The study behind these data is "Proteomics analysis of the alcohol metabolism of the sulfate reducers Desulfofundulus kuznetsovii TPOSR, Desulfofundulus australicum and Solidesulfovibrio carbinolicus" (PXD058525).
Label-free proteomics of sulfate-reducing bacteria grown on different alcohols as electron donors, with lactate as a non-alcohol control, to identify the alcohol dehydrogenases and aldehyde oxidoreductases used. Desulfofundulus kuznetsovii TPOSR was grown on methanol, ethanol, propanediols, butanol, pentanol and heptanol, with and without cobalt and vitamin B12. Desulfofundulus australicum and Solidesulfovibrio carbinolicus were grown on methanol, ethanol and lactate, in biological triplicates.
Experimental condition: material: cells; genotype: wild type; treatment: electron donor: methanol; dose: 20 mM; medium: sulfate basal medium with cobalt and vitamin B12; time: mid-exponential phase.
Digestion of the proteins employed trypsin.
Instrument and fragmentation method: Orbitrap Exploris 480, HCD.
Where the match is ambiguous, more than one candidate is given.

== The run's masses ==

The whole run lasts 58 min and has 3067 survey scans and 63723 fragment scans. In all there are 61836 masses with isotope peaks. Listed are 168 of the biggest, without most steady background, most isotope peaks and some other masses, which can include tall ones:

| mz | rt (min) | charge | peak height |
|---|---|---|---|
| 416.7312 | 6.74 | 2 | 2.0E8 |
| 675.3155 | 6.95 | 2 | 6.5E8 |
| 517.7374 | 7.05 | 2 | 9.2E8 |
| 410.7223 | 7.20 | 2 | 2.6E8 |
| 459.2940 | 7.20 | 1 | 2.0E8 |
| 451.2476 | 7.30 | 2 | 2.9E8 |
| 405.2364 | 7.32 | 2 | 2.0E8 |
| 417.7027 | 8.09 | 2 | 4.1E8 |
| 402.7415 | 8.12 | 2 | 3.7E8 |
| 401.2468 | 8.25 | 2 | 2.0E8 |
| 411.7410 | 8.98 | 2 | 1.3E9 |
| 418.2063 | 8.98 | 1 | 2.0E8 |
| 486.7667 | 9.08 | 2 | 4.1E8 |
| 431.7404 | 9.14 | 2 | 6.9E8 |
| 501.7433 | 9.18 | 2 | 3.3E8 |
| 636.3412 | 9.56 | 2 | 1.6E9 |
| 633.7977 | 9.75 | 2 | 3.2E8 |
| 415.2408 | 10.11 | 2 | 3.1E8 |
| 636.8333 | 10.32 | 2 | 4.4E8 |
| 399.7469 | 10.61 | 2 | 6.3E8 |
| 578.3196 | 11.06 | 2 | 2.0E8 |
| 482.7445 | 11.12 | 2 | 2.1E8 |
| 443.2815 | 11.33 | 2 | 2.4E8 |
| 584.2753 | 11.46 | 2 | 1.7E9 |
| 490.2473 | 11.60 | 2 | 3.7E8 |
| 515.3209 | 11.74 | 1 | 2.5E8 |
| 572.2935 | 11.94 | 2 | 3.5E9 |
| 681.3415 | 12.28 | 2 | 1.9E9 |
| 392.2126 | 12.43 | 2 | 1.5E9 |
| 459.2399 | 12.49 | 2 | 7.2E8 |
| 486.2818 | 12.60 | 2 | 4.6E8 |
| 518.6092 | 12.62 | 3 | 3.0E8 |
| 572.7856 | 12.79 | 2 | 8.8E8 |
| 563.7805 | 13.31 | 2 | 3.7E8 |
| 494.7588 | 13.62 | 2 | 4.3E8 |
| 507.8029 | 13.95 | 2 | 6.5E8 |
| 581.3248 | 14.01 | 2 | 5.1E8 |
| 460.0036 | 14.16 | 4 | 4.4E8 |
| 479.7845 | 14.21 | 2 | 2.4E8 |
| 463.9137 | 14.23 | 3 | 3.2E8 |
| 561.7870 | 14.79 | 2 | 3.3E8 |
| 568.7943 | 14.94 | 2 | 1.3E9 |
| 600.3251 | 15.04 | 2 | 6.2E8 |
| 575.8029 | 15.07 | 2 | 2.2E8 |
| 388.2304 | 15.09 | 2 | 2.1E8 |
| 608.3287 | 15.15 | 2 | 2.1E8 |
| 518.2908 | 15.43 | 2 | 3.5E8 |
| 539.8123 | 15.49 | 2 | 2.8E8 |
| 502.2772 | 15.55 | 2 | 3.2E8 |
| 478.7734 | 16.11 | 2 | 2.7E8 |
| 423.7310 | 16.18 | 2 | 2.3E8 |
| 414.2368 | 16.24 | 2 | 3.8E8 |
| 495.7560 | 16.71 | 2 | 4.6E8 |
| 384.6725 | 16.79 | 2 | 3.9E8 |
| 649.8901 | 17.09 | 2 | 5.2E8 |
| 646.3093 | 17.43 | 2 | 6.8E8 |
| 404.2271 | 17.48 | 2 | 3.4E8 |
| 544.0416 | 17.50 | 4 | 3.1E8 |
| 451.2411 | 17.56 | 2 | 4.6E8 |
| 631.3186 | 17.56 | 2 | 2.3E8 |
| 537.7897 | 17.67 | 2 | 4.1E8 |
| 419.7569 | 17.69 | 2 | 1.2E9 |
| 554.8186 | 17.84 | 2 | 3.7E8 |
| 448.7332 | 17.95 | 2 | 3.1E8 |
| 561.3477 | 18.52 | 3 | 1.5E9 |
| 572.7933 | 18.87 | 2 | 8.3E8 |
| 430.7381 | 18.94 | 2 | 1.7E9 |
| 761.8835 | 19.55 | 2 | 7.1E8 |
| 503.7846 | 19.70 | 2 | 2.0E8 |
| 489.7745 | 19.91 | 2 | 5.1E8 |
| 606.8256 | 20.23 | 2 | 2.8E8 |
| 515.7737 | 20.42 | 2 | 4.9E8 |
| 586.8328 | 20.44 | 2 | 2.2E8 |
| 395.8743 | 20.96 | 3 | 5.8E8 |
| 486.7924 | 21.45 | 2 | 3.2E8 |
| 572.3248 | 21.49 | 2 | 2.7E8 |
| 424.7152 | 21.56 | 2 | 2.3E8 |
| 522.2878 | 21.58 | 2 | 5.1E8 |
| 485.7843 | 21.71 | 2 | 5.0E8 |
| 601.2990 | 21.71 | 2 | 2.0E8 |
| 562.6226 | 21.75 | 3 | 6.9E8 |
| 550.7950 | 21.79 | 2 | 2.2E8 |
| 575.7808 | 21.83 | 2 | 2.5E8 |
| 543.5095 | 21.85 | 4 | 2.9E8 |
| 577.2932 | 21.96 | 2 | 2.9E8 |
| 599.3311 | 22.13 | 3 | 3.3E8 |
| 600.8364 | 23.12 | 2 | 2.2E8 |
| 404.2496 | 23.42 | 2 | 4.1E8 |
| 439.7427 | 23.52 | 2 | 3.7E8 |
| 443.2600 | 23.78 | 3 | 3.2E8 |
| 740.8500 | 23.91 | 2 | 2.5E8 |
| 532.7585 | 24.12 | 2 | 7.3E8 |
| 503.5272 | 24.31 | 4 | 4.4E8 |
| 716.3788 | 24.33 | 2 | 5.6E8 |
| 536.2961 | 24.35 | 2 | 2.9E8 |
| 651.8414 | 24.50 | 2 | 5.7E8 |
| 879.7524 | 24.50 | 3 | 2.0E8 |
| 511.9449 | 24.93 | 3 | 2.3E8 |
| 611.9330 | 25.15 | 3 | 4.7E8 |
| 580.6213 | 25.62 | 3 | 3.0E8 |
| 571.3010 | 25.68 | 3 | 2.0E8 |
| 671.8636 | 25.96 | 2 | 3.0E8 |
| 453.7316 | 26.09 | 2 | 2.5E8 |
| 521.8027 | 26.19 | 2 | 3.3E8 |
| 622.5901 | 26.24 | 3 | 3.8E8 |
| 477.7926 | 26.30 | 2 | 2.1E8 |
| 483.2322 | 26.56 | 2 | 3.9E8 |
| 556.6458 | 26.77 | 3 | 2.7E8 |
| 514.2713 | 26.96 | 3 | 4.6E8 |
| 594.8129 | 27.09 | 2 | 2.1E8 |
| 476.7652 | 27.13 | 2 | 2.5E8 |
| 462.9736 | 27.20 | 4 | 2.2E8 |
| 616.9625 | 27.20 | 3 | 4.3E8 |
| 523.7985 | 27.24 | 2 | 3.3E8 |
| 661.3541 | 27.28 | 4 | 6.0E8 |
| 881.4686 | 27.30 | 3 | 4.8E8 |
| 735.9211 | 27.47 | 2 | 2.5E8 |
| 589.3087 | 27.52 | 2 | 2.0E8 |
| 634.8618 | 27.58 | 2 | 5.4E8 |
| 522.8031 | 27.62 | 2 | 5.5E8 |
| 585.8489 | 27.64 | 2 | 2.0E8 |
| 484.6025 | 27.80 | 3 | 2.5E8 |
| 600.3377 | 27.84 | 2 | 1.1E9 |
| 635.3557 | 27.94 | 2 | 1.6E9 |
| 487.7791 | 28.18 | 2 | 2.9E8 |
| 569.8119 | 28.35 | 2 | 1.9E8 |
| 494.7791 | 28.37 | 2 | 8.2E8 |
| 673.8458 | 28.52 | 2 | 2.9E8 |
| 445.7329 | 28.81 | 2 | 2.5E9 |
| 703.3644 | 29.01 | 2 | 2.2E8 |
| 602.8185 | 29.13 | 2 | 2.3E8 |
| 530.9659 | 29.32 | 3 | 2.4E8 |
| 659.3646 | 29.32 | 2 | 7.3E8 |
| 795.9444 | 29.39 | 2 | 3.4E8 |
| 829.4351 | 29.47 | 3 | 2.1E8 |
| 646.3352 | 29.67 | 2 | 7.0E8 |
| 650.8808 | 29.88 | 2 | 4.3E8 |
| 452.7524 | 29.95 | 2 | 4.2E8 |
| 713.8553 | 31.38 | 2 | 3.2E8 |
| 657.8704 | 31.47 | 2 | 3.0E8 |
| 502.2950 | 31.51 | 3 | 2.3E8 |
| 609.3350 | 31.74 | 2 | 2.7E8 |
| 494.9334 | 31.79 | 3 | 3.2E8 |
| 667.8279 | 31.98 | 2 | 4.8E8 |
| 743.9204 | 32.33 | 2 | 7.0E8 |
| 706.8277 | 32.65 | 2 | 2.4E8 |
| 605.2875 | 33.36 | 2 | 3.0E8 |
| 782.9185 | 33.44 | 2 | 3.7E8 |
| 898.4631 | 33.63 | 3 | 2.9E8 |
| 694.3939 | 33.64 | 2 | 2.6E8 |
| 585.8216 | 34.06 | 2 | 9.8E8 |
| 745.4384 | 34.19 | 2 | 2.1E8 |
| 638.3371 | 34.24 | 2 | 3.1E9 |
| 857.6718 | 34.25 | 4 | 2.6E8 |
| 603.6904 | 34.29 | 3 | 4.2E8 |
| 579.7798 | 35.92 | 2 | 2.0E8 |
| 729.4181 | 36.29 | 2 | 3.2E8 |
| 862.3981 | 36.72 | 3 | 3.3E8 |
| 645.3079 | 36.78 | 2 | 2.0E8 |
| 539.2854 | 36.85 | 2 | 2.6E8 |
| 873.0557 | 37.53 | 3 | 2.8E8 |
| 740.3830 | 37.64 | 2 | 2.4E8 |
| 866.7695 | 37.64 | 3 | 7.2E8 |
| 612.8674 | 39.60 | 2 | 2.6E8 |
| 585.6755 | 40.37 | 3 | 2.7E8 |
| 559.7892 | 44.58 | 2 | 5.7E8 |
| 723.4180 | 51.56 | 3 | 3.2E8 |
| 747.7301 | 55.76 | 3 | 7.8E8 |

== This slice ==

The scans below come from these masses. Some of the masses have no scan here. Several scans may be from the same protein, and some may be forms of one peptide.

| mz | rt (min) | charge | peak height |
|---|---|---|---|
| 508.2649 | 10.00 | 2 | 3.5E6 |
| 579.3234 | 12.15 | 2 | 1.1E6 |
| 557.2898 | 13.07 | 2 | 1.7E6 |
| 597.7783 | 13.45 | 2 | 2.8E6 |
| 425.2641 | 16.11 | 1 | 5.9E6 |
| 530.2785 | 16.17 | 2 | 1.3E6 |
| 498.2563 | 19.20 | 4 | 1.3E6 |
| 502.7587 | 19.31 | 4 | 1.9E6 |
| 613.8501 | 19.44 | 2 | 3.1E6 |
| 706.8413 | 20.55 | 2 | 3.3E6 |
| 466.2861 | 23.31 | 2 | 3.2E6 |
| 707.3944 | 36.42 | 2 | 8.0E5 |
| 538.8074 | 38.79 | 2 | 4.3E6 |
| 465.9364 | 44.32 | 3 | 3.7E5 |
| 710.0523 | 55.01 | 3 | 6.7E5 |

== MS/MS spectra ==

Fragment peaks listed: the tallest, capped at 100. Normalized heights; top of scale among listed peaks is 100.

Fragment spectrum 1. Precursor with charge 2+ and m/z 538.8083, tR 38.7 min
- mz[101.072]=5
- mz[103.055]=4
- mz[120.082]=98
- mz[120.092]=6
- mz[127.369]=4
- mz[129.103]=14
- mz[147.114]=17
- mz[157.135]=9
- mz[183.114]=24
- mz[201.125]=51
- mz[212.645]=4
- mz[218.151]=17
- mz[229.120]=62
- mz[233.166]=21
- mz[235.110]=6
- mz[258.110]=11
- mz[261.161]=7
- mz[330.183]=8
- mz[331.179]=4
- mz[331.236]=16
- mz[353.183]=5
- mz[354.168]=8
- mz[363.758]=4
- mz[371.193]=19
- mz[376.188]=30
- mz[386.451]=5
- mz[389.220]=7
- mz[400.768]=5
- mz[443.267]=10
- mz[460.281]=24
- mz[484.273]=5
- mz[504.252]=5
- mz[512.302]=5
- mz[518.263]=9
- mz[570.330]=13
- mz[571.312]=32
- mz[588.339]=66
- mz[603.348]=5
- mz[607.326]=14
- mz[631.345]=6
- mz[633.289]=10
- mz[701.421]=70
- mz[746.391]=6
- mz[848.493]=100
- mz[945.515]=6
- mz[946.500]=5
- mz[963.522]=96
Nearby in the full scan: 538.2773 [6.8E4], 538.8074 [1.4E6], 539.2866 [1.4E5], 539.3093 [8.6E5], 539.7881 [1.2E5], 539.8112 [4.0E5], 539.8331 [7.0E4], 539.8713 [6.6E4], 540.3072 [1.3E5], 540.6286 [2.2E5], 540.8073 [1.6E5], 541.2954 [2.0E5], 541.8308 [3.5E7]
Putative IDs:
  LDFLQELAK, 0.99
Fragment assignments: 101.072 Q immonium, 120.082 F immonium, 129.103 y1-H2O, 147.114 y1, 201.125 a2, 218.151 y2, 229.120 b2, 233.166 int(FL-CO), 258.110 int(QE), 261.161 int(FL), 331.236 y3, 353.183 int(LQE-H2O), 371.193 int(LQE), 376.188 b3, 389.220 int(FLQ), 460.281 y4, 504.252 int(DFLQ), 518.263 int(FLQE), 570.330 y5-H2O, 571.312 y5-NH3, 588.339 y5, 701.421 y6, 848.493 y7, 945.515 y8-H2O, 946.500 y8-NH3, 963.522 y8

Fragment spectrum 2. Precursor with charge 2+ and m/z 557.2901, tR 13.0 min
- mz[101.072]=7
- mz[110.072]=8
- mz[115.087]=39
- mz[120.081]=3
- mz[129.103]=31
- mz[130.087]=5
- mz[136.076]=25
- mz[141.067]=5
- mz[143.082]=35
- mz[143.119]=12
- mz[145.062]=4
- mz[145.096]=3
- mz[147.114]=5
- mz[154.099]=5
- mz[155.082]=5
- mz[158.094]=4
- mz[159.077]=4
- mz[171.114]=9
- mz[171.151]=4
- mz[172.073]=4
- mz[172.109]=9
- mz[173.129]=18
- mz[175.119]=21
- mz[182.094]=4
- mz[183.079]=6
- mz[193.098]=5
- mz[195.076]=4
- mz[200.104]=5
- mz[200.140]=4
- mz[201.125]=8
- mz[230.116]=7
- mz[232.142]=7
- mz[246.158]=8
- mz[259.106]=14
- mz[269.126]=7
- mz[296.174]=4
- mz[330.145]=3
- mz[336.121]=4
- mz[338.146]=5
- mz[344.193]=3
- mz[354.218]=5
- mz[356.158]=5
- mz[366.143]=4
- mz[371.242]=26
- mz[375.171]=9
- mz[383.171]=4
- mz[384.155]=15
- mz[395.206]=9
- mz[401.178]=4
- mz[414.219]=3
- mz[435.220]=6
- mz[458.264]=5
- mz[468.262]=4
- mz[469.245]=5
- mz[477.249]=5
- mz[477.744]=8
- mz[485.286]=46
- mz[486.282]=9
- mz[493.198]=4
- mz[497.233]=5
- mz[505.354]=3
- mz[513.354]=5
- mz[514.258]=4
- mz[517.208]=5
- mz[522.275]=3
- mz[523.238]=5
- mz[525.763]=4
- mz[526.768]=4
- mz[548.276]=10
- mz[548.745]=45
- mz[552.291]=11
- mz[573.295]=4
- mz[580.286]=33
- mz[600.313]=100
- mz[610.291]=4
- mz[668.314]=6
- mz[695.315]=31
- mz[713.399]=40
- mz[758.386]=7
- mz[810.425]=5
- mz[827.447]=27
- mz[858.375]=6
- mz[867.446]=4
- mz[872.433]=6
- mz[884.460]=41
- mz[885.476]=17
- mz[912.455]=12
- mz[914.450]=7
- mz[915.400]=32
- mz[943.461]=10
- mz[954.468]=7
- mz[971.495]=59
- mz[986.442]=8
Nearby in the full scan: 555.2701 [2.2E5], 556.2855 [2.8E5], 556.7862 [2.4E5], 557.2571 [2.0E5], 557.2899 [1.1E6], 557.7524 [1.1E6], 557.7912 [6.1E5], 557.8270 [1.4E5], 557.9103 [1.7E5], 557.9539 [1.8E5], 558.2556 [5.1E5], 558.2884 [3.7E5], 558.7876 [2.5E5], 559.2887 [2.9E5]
Putative IDs:
  AASGNIDNPVR, 0.99
Fragment assignments: 115.087 a2, 141.067 int(AS-H2O), 143.082 b2, 145.062 int(SG), 158.094 y1-NH3, 159.077 int(AS), 172.073 int(GN), 175.119 y1, 230.116 b3, 259.106 int(SGN), 269.126 b4-H2O, 330.145 int(ASGN), 354.218 y3-NH3, 371.242 y3, 383.171 b5-H2O, 384.155 b5-NH3, 401.178 b5, 414.219 y7++, 468.262 y4-NH3, 477.249 y9-H2O++, 477.744 y9-NH3++, 485.286 y4, 497.233 b6-NH3, 514.258 b6, 548.276 precursor-H2O++, 600.313 y5, 713.399 y6, 810.425 y7-NH3, 827.447 y7, 867.446 y8-NH3, 884.460 y8, 954.468 y9-NH3, 971.495 y9
Probable second peptide in the scan: QAGYDGQYGR [z=2] - 200.104 b2, 232.142 y2, 395.206 y3, 580.286 y5, 695.315 y6, 858.375 y7, 915.400 y8, 986.442 y9

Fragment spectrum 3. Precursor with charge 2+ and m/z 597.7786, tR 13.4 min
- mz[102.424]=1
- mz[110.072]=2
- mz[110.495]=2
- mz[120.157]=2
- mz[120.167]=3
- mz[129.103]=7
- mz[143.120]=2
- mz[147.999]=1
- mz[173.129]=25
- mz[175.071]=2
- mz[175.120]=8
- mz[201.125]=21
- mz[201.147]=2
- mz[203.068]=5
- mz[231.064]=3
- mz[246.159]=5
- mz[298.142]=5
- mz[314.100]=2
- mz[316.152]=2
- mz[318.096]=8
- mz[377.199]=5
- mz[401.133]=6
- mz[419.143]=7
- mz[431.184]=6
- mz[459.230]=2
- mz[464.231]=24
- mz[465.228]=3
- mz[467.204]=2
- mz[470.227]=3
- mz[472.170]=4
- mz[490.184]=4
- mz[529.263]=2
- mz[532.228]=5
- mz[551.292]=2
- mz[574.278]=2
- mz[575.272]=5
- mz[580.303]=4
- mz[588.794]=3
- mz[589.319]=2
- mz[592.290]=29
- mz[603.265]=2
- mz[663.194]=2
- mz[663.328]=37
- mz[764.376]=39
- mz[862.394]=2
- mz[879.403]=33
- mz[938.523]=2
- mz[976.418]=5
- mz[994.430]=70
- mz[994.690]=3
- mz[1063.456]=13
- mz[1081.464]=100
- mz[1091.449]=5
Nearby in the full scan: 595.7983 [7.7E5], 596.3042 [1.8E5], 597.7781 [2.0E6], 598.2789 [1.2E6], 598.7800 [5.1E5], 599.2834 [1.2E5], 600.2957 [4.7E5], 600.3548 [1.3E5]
Putative IDs:
  ISDDTAQSMAR, 0.99
Fragment assignments: 173.129 a2, 175.071 int(SD-CO), 175.120 y1, 201.125 b2, 203.068 int(SD), 231.064 int(DD), 246.159 y2, 298.142 b3-H2O, 316.152 b3, 318.096 int(SDD), 377.199 y3, 419.143 int(SDDT), 431.184 b4, 464.231 y4, 532.228 b5, 574.278 y5-H2O, 575.272 a6, 592.290 y5, 603.265 b6, 663.328 y6, 764.376 y7, 879.403 y8, 976.418 y9-H2O, 994.430 y9, 1063.456 y10-H2O, 1081.464 y10

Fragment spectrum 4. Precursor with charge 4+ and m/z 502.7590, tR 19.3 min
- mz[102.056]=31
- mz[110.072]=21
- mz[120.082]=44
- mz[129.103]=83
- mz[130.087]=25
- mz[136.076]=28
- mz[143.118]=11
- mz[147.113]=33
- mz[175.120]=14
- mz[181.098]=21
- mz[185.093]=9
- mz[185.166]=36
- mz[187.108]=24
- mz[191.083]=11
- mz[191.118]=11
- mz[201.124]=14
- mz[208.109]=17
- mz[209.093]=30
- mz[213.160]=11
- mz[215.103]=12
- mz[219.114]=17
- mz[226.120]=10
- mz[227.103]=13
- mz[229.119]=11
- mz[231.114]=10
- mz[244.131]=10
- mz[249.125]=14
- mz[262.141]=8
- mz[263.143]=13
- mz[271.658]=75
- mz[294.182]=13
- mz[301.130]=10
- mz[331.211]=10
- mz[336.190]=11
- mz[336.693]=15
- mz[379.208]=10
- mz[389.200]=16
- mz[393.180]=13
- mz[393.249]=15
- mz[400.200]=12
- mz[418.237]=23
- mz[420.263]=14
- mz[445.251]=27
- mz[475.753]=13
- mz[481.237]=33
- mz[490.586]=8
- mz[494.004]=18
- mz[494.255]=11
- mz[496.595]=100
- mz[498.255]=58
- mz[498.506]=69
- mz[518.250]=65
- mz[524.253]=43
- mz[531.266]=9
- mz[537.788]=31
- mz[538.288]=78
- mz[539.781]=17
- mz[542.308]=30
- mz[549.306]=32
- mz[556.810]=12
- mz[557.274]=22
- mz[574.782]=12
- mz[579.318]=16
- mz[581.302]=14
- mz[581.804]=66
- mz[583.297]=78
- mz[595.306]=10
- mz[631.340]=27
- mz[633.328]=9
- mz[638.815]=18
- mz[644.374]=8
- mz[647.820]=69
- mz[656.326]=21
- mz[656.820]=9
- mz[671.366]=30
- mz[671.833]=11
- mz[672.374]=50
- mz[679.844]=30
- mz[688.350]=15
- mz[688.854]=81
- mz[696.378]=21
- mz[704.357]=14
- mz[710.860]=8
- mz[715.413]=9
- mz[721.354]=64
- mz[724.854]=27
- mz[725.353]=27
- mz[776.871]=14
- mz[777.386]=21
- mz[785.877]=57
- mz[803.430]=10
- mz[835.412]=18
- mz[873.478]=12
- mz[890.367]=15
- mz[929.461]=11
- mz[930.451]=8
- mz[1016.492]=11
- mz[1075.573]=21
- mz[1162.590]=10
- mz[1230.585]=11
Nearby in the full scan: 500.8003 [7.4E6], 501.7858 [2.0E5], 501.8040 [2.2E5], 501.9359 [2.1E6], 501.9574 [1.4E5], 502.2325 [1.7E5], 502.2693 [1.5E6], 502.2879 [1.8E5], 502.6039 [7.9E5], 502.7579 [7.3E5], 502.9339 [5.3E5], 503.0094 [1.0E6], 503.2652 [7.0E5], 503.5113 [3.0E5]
Putative IDs:
  QPLVEFESQDRHPNGVR, 0.99
Fragment assignments: 102.056 E immonium, 110.072 H immonium, 120.082 F immonium, 175.120 y1, 185.166 int(LV-CO), 201.124 int(VE-CO), 208.109 b2-H2O, 209.093 b2-NH3, 213.160 int(LV), 226.120 b2, 229.119 int(VE), 263.143 y5-NH3++, 271.658 y5++, 331.211 y3, 389.200 y10+++, 418.237 y7++, 420.263 b4-H2O, 445.251 y4, 475.753 y8++, 481.237 y12+++, 498.255 precursor-H2O++++, 498.506 precursor-NH3++++, 524.253 y13+++, 531.266 y9-NH3++, 539.781 y9++, 542.308 y5, 549.306 b5-H2O, 557.274 y14+++, 574.782 y10-NH3++, 583.297 y10++, 638.815 y11-H2O++, 647.820 y11++, 656.326 b11-H2O++, 656.820 b11-NH3++, 696.378 b6-H2O, 721.354 y12++, 724.854 b12-H2O++, 725.353 b12-NH3++, 776.871 y13-H2O++, 785.877 y13++, 835.412 y14++

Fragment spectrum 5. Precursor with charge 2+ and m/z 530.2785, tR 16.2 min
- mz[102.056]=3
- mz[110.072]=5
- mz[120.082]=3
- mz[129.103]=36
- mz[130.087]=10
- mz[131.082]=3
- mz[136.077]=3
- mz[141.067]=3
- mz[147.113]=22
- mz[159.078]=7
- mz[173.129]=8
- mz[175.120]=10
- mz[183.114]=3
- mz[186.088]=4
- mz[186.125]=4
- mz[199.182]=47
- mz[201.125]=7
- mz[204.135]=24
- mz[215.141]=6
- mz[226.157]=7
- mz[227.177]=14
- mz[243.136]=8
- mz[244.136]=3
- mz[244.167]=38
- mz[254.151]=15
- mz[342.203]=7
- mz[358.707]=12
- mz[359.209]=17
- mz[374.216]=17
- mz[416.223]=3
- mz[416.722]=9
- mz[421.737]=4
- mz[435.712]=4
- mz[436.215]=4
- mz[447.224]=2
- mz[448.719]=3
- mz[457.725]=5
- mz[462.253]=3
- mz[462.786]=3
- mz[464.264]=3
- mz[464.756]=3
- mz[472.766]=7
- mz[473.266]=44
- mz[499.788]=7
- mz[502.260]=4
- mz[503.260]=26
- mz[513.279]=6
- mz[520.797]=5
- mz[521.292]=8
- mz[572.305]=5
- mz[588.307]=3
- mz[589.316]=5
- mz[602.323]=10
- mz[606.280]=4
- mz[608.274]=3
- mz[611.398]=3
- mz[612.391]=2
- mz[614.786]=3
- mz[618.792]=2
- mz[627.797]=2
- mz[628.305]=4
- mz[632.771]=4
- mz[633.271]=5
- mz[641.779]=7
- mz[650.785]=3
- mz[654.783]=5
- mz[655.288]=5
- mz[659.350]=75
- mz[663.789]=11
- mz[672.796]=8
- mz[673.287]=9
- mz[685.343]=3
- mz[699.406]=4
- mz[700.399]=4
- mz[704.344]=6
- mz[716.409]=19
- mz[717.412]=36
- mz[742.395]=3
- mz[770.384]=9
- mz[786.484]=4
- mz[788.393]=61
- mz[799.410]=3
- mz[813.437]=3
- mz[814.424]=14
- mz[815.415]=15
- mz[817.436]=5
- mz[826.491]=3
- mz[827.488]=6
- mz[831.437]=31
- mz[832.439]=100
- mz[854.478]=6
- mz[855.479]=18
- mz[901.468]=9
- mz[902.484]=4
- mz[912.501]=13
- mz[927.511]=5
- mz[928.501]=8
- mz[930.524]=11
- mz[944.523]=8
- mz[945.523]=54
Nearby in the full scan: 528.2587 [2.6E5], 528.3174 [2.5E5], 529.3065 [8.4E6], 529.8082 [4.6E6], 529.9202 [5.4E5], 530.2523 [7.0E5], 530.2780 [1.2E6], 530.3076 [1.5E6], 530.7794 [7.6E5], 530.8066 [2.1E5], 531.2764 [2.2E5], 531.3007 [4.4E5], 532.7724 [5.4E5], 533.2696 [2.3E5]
Putative IDs:
  ASIEGVEGAAR, 0.99
Fragment assignments: 102.056 E immonium, 131.082 a2, 141.067 b2-H2O, 159.078 b2, 175.120 y1, 244.167 a3, 254.151 b3-H2O, 374.216 y4, 503.260 y5, 602.323 y6, 659.350 y7, 770.384 y8-H2O, 788.393 y8
Probable second peptide in the scan: ILDLRNEGK [z=2] - 147.113 y1, 204.135 y2, 227.177 b2, 342.203 b3, 447.224 y4, 716.409 y6, 831.437 y7, 854.478 b7, 944.523 y8

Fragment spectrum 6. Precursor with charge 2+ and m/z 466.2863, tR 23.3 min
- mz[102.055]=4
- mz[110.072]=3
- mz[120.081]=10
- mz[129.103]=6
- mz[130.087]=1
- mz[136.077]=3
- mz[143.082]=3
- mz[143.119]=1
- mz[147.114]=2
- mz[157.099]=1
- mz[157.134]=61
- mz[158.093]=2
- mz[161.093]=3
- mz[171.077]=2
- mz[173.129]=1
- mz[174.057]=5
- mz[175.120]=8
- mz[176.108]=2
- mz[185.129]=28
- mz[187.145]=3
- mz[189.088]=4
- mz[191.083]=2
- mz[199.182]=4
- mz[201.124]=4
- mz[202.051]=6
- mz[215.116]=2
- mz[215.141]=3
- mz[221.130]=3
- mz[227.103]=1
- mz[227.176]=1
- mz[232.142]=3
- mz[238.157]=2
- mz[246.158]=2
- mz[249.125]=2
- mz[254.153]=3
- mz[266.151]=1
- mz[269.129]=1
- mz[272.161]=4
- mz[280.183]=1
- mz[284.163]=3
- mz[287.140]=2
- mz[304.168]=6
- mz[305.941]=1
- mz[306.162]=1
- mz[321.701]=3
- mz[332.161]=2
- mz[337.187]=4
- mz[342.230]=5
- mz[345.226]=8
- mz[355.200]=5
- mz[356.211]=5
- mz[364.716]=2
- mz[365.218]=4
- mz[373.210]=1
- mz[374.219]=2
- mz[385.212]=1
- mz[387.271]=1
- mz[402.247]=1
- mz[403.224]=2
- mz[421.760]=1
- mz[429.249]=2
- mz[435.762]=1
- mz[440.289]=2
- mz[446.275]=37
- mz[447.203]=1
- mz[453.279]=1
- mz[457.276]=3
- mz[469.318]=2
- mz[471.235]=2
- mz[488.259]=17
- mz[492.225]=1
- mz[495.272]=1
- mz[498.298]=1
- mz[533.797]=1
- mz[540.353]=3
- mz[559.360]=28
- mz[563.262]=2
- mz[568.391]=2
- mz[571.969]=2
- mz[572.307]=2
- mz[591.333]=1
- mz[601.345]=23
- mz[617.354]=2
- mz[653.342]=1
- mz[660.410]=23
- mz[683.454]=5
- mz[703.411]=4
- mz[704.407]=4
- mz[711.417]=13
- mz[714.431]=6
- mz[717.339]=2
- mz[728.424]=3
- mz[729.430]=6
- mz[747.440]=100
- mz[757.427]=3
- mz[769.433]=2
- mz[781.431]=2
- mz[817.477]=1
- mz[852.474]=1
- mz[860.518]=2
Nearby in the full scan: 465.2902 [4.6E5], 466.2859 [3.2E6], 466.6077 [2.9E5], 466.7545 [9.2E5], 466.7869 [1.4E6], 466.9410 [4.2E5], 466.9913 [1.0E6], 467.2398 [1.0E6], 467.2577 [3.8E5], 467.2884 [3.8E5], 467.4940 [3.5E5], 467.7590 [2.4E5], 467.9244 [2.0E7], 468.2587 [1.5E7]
Putative IDs:
  ALSTITLGR, 0.99
Fragment assignments: 157.134 a2, 158.093 y1-NH3, 161.093 int(ST-CO), 171.077 int(ST-H2O), 173.129 int(LS-CO), 175.120 y1, 185.129 b2, 187.145 int(TI-CO), 189.088 int(ST), 201.124 int(LS), 215.116 y2-NH3, 215.141 int(TI), 232.142 y2, 254.153 b3-H2O, 272.161 b3, 280.183 y5++, 321.701 y6-H2O++, 345.226 y3, 355.200 b4-H2O, 365.218 y7-H2O++, 373.210 b4, 403.224 int(STIT), 421.760 y8-H2O++, 429.249 y4-NH3, 446.275 y4, 457.276 precursor-H2O++, 559.360 y5, 660.410 y6, 729.430 y7-H2O, 747.440 y7, 860.518 y8
Probable second peptide in the scan: SPFDISASAHAHQELVR [z=4] - 332.161 b3, 387.271 y3, 781.431 y6, 852.474 y7

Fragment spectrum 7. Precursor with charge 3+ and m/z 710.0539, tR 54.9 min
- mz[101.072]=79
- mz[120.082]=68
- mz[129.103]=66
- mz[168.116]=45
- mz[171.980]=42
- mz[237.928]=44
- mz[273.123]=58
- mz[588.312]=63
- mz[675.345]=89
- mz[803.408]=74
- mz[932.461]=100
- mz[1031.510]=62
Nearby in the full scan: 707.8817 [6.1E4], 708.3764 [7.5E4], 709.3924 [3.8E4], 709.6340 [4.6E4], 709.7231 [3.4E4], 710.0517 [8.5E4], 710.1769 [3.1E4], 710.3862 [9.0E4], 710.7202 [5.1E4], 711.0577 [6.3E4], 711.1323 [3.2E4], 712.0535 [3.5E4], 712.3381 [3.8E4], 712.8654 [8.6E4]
Putative IDs:
  SGQVLGEIVTIVEQSADQVR, 0.90
Fragment assignments: 101.072 Q immonium, 273.123 b3, 588.312 y5, 675.345 y6, 803.408 y7, 932.461 y8, 1031.510 y9

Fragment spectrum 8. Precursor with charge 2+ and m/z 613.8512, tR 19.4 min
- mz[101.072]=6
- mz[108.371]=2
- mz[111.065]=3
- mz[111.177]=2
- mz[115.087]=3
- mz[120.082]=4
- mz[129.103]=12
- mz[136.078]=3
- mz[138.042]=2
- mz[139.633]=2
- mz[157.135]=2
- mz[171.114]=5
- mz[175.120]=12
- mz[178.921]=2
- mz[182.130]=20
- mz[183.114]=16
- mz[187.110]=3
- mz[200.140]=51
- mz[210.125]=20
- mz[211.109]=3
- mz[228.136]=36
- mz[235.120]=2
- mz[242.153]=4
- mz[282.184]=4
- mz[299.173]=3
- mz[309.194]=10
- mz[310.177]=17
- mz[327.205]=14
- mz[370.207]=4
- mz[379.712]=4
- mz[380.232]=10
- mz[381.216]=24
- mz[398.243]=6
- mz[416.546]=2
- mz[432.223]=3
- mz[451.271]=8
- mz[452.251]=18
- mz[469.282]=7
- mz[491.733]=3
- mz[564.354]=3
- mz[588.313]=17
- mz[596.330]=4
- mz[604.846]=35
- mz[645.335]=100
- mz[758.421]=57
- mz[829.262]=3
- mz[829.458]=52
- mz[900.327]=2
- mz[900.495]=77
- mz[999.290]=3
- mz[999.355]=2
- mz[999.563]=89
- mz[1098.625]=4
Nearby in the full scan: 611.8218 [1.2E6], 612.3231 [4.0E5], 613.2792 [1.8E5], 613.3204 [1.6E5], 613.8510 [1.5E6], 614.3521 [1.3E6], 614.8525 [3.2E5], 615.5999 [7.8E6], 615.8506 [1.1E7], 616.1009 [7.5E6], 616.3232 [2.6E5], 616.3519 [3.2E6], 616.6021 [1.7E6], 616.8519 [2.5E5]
Putative IDs:
  QVVAAIGGVQER, 0.99
Fragment assignments: 101.072 a1, 171.114 int(VA), 175.120 y1, 200.140 a2, 210.125 b2-H2O, 211.109 b2-NH3, 228.136 b2, 242.153 int(VAA), 299.173 int(AIGG), 309.194 b3-H2O, 310.177 b3-NH3, 327.205 b3, 379.712 y7++, 380.232 b4-H2O, 381.216 b4-NH3, 398.243 b4, 432.223 y3, 451.271 b5-H2O, 452.251 b5-NH3, 469.282 b5, 564.354 b6-H2O, 588.313 y5, 604.846 precursor-H2O++, 645.335 y6, 758.421 y7, 829.458 y8, 900.495 y9, 999.563 y10, 1098.625 y11

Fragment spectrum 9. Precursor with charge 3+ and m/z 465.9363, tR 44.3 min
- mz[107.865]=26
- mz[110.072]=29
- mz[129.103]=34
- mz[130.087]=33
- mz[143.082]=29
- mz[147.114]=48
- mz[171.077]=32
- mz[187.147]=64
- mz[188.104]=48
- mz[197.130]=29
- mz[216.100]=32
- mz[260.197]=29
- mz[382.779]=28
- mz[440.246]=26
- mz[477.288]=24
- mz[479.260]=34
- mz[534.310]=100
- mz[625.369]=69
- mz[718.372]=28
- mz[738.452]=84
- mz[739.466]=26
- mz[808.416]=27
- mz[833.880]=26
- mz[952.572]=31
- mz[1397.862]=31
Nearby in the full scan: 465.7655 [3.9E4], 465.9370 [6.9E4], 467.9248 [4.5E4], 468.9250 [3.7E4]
Putative IDs:
  NTLDTILHEVLK, 0.99
Fragment assignments: 110.072 H immonium, 129.103 y1-H2O, 130.087 y1-NH3, 147.114 y1, 188.104 a2, 216.100 b2, 260.197 y2, 479.260 int(LHEV), 534.310 y9++, 625.369 y5, 738.452 y6, 952.572 y8

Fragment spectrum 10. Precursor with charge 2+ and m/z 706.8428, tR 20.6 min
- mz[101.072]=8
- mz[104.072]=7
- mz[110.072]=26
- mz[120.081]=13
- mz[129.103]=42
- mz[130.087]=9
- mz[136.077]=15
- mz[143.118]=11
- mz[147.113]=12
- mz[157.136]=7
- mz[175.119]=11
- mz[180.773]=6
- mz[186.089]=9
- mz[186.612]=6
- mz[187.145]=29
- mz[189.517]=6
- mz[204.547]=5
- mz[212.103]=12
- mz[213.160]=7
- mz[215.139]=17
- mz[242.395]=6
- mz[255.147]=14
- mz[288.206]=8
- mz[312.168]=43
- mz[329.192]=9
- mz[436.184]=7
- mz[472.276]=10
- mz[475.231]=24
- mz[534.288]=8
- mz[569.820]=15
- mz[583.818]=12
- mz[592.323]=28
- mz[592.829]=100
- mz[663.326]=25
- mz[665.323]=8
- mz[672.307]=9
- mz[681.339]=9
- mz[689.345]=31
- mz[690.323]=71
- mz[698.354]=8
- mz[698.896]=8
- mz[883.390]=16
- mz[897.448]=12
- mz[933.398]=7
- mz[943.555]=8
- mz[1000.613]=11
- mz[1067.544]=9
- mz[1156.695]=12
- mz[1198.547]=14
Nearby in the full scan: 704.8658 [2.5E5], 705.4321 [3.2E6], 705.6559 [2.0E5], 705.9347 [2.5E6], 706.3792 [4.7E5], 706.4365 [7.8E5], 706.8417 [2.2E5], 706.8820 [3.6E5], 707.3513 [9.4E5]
Putative IDs:
  TLTDVSDATGNYR, 0.90
Fragment assignments: 136.077 Y immonium, 175.119 y1, 187.145 a2, 215.139 b2, 663.326 y6-H2O, 681.339 y6, 883.390 y8, 1198.547 y11

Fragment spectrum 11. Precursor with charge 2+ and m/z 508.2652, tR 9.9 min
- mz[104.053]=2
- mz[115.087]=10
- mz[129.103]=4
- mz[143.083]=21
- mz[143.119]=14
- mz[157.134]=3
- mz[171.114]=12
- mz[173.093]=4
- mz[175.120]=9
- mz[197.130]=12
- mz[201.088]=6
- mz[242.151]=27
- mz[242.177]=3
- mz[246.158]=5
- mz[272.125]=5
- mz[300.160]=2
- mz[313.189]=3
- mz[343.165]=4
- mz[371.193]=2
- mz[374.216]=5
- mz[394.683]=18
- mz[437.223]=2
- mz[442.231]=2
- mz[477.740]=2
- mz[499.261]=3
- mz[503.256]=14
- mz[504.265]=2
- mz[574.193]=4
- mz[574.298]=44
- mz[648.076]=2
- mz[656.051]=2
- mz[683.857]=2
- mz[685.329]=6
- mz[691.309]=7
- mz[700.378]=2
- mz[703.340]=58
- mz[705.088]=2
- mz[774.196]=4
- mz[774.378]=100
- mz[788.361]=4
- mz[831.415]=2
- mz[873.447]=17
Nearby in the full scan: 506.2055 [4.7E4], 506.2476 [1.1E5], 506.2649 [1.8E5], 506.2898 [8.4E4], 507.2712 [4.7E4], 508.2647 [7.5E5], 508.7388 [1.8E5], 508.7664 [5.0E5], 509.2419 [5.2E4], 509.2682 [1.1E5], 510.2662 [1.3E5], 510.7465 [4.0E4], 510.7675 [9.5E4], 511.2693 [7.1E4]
Putative IDs:
  AAVAEAEQAR, 0.99
Fragment assignments: 115.087 a2, 143.083 b2, 143.119 int(AV-CO), 171.114 int(AV), 173.093 int(AE-CO), 175.120 y1, 201.088 int(AE), 242.151 b3, 246.158 y2, 272.125 int(AEA), 313.189 b4, 343.165 y6-H2O++, 371.193 int(AVAE), 374.216 y3, 437.223 y8++, 442.231 b5, 499.261 precursor-H2O++, 503.256 y4, 574.298 y5, 685.329 y6-H2O, 703.340 y6, 774.378 y7, 873.447 y8

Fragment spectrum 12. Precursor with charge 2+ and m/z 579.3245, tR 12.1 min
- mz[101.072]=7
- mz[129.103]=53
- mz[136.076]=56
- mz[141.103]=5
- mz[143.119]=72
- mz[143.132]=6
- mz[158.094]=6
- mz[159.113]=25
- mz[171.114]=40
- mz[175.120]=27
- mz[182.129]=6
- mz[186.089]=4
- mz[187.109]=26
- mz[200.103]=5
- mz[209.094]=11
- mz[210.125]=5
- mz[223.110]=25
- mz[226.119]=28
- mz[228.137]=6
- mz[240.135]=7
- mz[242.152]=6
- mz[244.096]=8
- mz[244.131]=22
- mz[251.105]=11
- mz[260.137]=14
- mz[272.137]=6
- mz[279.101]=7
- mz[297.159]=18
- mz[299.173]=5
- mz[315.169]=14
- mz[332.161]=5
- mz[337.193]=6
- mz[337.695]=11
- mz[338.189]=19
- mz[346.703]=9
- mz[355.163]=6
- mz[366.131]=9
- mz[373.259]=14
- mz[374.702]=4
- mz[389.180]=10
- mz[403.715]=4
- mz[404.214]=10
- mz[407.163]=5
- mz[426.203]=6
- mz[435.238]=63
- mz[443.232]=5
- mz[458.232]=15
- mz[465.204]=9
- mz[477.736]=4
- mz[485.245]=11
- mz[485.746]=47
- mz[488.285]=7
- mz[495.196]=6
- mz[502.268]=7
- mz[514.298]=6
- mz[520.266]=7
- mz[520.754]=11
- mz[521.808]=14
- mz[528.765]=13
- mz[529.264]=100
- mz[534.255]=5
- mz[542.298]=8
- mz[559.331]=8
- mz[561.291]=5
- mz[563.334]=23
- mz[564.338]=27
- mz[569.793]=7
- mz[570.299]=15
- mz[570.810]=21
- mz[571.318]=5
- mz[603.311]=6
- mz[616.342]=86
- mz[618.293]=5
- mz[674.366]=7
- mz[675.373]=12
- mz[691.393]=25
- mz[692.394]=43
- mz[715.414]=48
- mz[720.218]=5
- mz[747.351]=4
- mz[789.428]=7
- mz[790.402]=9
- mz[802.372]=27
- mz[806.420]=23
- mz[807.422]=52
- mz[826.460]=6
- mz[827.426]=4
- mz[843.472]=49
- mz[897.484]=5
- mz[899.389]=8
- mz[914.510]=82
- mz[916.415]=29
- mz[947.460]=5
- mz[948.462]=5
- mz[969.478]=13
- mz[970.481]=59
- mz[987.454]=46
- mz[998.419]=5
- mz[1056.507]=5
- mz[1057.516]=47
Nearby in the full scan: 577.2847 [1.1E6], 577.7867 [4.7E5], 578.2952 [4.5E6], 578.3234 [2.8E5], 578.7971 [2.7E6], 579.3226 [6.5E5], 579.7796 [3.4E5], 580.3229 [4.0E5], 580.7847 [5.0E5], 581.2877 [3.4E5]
Putative IDs:
  DKAQVGADVVR, 0.99
Fragment assignments: 101.072 Q immonium, 158.094 y1-NH3, 175.120 y1, 226.119 b2-H2O, 228.137 int(VGA), 244.096 int(GAD), 244.131 b2, 297.159 b3-H2O, 299.173 int(AQV), 315.169 b3, 373.259 y3, 426.203 b4-NH3, 443.232 b4, 488.285 y4, 514.298 a5, 521.808 y10++, 542.298 b5, 559.331 y5, 570.810 precursor-NH3++, 616.342 y6, 715.414 y7, 826.460 y8-NH3, 843.472 y8, 897.484 y9-NH3, 914.510 y9
Probable second peptide in the scan: VSYDQKPYR [z=2] - 187.109 b2, 435.238 y3, 465.204 b4, 563.334 y4, 691.393 y5, 806.420 y6

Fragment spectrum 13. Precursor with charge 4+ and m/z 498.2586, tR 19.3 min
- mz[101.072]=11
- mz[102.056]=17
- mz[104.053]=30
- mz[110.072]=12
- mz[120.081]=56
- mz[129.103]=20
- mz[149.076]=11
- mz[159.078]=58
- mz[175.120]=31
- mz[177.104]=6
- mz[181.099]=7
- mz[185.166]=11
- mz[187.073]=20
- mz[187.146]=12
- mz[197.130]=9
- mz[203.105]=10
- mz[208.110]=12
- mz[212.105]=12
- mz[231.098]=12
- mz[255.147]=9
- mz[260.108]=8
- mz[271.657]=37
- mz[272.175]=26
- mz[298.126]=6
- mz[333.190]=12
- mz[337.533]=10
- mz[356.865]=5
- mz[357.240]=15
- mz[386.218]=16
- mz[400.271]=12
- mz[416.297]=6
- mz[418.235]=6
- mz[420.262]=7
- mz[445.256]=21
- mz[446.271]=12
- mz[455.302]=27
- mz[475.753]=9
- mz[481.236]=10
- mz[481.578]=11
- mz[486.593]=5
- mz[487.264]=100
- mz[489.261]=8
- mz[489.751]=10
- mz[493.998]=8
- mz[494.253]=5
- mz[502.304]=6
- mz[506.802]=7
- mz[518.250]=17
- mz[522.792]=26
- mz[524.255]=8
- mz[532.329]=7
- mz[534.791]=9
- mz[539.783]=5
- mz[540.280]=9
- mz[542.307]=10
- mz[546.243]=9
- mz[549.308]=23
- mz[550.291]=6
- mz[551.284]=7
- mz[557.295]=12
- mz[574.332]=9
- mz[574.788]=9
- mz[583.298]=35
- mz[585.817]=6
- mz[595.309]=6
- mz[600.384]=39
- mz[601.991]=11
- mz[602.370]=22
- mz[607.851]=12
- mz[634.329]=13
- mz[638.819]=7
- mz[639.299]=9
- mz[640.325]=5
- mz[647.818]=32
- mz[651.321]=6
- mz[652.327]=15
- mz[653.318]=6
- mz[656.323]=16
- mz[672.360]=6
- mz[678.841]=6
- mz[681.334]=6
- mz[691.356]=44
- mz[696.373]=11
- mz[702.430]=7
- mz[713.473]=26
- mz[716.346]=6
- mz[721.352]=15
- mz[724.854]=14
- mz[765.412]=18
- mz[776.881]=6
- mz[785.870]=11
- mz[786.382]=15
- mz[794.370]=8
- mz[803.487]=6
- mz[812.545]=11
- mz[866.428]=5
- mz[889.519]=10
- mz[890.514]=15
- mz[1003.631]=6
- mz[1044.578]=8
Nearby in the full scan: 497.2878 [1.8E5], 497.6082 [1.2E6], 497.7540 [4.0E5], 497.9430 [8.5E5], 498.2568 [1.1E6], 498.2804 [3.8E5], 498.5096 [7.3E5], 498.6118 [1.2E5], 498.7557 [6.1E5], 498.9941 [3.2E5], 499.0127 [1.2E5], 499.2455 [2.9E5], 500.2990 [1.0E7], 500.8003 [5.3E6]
Relative to scan 4, this peptide measures about 18.00 Da lighter. Recurring here: that scan's y5++, y7++, y8++, y9++, y10++, y11++, y12++ and y12+++. Shifted by that mass, divided by the ion's charge: scan 4's y13++ to 776.881, y13+++ to 518.250.
Putative IDs:
  QPLVE(-h2o)FESQDRHPNGVR, 0.70
  QPLVEFE(-h2o)SQDRHPNGVR, 0.10
Fragment assignments, taking the likeliest candidate: 101.072 a1, 102.056 E immonium, 110.072 H immonium, 120.081 F immonium, 175.120 y1, 208.110 b2-H2O, 271.657 y5++, 418.235 y7++, 420.262 b4-H2O, 445.256 y4, 475.753 y8++, 481.236 y12+++, 493.998 precursor-NH3++++, 494.253 precursor-NH3++++ iso1, 518.250 y13+++, 539.783 y9++, 542.307 y5, 549.308 b5, 574.788 y10-NH3++, 583.298 y10++, 638.819 y11-H2O++, 639.299 y11-NH3++, 647.818 y11++, 656.323 b11++, 696.373 b6, 716.346 b12-NH3++, 721.352 y12++, 724.854 b12++, 776.881 y13++

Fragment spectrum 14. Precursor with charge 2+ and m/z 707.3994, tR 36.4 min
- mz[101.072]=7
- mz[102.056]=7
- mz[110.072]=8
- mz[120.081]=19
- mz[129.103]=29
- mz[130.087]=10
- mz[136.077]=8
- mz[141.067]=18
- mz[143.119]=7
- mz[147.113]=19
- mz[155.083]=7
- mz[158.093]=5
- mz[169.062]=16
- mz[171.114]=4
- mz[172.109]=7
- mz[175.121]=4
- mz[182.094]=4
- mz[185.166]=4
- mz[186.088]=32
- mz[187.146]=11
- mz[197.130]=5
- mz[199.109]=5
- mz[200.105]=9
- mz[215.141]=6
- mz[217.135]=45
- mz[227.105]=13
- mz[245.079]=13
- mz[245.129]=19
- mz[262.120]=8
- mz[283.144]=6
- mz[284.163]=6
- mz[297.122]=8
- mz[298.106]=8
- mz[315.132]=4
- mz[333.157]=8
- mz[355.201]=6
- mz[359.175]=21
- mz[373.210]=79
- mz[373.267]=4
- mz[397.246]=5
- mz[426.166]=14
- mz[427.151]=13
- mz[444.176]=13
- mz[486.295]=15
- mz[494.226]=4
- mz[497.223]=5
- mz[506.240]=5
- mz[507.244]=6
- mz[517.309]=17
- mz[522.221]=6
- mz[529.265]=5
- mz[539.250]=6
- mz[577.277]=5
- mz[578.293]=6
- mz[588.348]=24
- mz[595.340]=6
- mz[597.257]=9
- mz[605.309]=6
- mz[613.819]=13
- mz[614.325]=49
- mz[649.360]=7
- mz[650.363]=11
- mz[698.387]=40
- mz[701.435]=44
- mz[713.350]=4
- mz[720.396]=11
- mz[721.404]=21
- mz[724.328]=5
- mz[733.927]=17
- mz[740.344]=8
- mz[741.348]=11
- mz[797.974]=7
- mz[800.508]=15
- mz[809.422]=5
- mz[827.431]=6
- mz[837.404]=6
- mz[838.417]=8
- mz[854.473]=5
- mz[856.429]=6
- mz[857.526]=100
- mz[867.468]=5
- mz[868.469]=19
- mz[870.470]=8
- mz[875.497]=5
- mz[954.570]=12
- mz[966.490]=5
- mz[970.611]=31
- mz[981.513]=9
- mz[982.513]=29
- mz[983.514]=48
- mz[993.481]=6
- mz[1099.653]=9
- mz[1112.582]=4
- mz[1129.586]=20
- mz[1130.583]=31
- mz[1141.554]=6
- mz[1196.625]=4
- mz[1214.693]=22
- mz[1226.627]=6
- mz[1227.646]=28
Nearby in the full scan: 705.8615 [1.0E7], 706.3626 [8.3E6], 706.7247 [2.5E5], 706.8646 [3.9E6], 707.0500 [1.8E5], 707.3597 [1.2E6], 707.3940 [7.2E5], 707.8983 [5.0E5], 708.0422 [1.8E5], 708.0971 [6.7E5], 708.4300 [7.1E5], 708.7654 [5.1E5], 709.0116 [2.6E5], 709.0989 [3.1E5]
Putative IDs:
  QADEIGVLAGALTR, 0.90
Fragment assignments: 101.072 a1, 102.056 E immonium, 158.093 y1-NH3, 172.109 a2, 175.121 y1, 182.094 b2-H2O, 200.105 b2, 297.122 b3-H2O, 298.106 b3-NH3, 315.132 b3, 426.166 b4-H2O, 427.151 b4-NH3, 444.176 b4, 517.309 y5, 539.250 b5-H2O, 588.348 y6, 597.257 b6-NH3, 698.387 precursor-H2O++, 701.435 y7, 713.350 b7, 800.508 y8, 857.526 y9, 970.611 y10, 1099.653 y11, 1214.693 y12
Probable second peptide in the scan: ANPFNFAYLPEK [z=2] - 147.113 y1, 186.088 b2, 283.144 b3, 373.210 y3, 486.295 y4, 649.360 y5, 720.396 y6, 867.468 y7, 981.513 y8

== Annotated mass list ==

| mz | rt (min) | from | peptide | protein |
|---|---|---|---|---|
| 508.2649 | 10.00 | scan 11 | AAVAEAEQAR | Methyl-accepting chemotaxis protein (A0A4P6HNQ7) |
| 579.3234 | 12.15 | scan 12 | DKAQVGADVVR | Methyl-accepting chemotaxis protein (A0A4P6HNQ7) |
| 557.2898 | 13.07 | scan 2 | AASGNIDNPVR | Methyl-accepting chemotaxis protein (A0A4P6HNQ7) |
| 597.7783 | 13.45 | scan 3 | ISDDTAQSMAR | Methyl-accepting chemotaxis protein (A0A4P6HNQ7) |
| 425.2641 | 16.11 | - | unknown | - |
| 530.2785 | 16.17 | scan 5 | ASIEGVEGAAR | Methyl-accepting chemotaxis protein (A0A4P6HNQ7) |
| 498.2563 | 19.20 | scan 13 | QPLVE(-h2o)FESQDRHPNGVR (uncertain) | Methyl-accepting chemotaxis protein (A0A4P6HNQ7), if the peptide is right |
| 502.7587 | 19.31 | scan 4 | QPLVEFESQDRHPNGVR | Methyl-accepting chemotaxis protein (A0A4P6HNQ7) |
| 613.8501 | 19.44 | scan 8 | QVVAAIGGVQER | Methyl-accepting chemotaxis protein (A0A4P6HNQ7) |
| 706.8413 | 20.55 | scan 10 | TLTDVSDATGNYR | Methyl-accepting chemotaxis protein (A0A4P6HNQ7) |
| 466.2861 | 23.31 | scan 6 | ALSTITLGR | Methyl-accepting chemotaxis protein (A0A4P6HNQ7) |
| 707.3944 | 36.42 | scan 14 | QADEIGVLAGALTR | Methyl-accepting chemotaxis protein (A0A4P6HNQ7) |
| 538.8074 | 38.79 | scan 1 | LDFLQELAK | Methyl-accepting chemotaxis protein (A0A4P6HNQ7) |
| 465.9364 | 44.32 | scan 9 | NTLDTILHEVLK | Methyl-accepting chemotaxis protein (A0A4P6HNQ7) |
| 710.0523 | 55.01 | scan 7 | SGQVLGEIVTIVEQSADQVR | Methyl-accepting chemotaxis protein (A0A4P6HNQ7) |

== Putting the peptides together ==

- Scans 1, 2, 3, 4, 5, 6, 7, 8, 9, 10, 11, 12 and 14: 13 peptides of Methyl-accepting chemotaxis protein (C3Y92_16285, A0A4P6HNQ7, Solidesulfovibrio carbinolicus). These scans cover residues 96-118, 171-187, 241-249, 304-325, 412-425, 453-462, 545-567, 654-664, 676-695 and 721-731 of its 756 residues. Scan 13 may belong here too.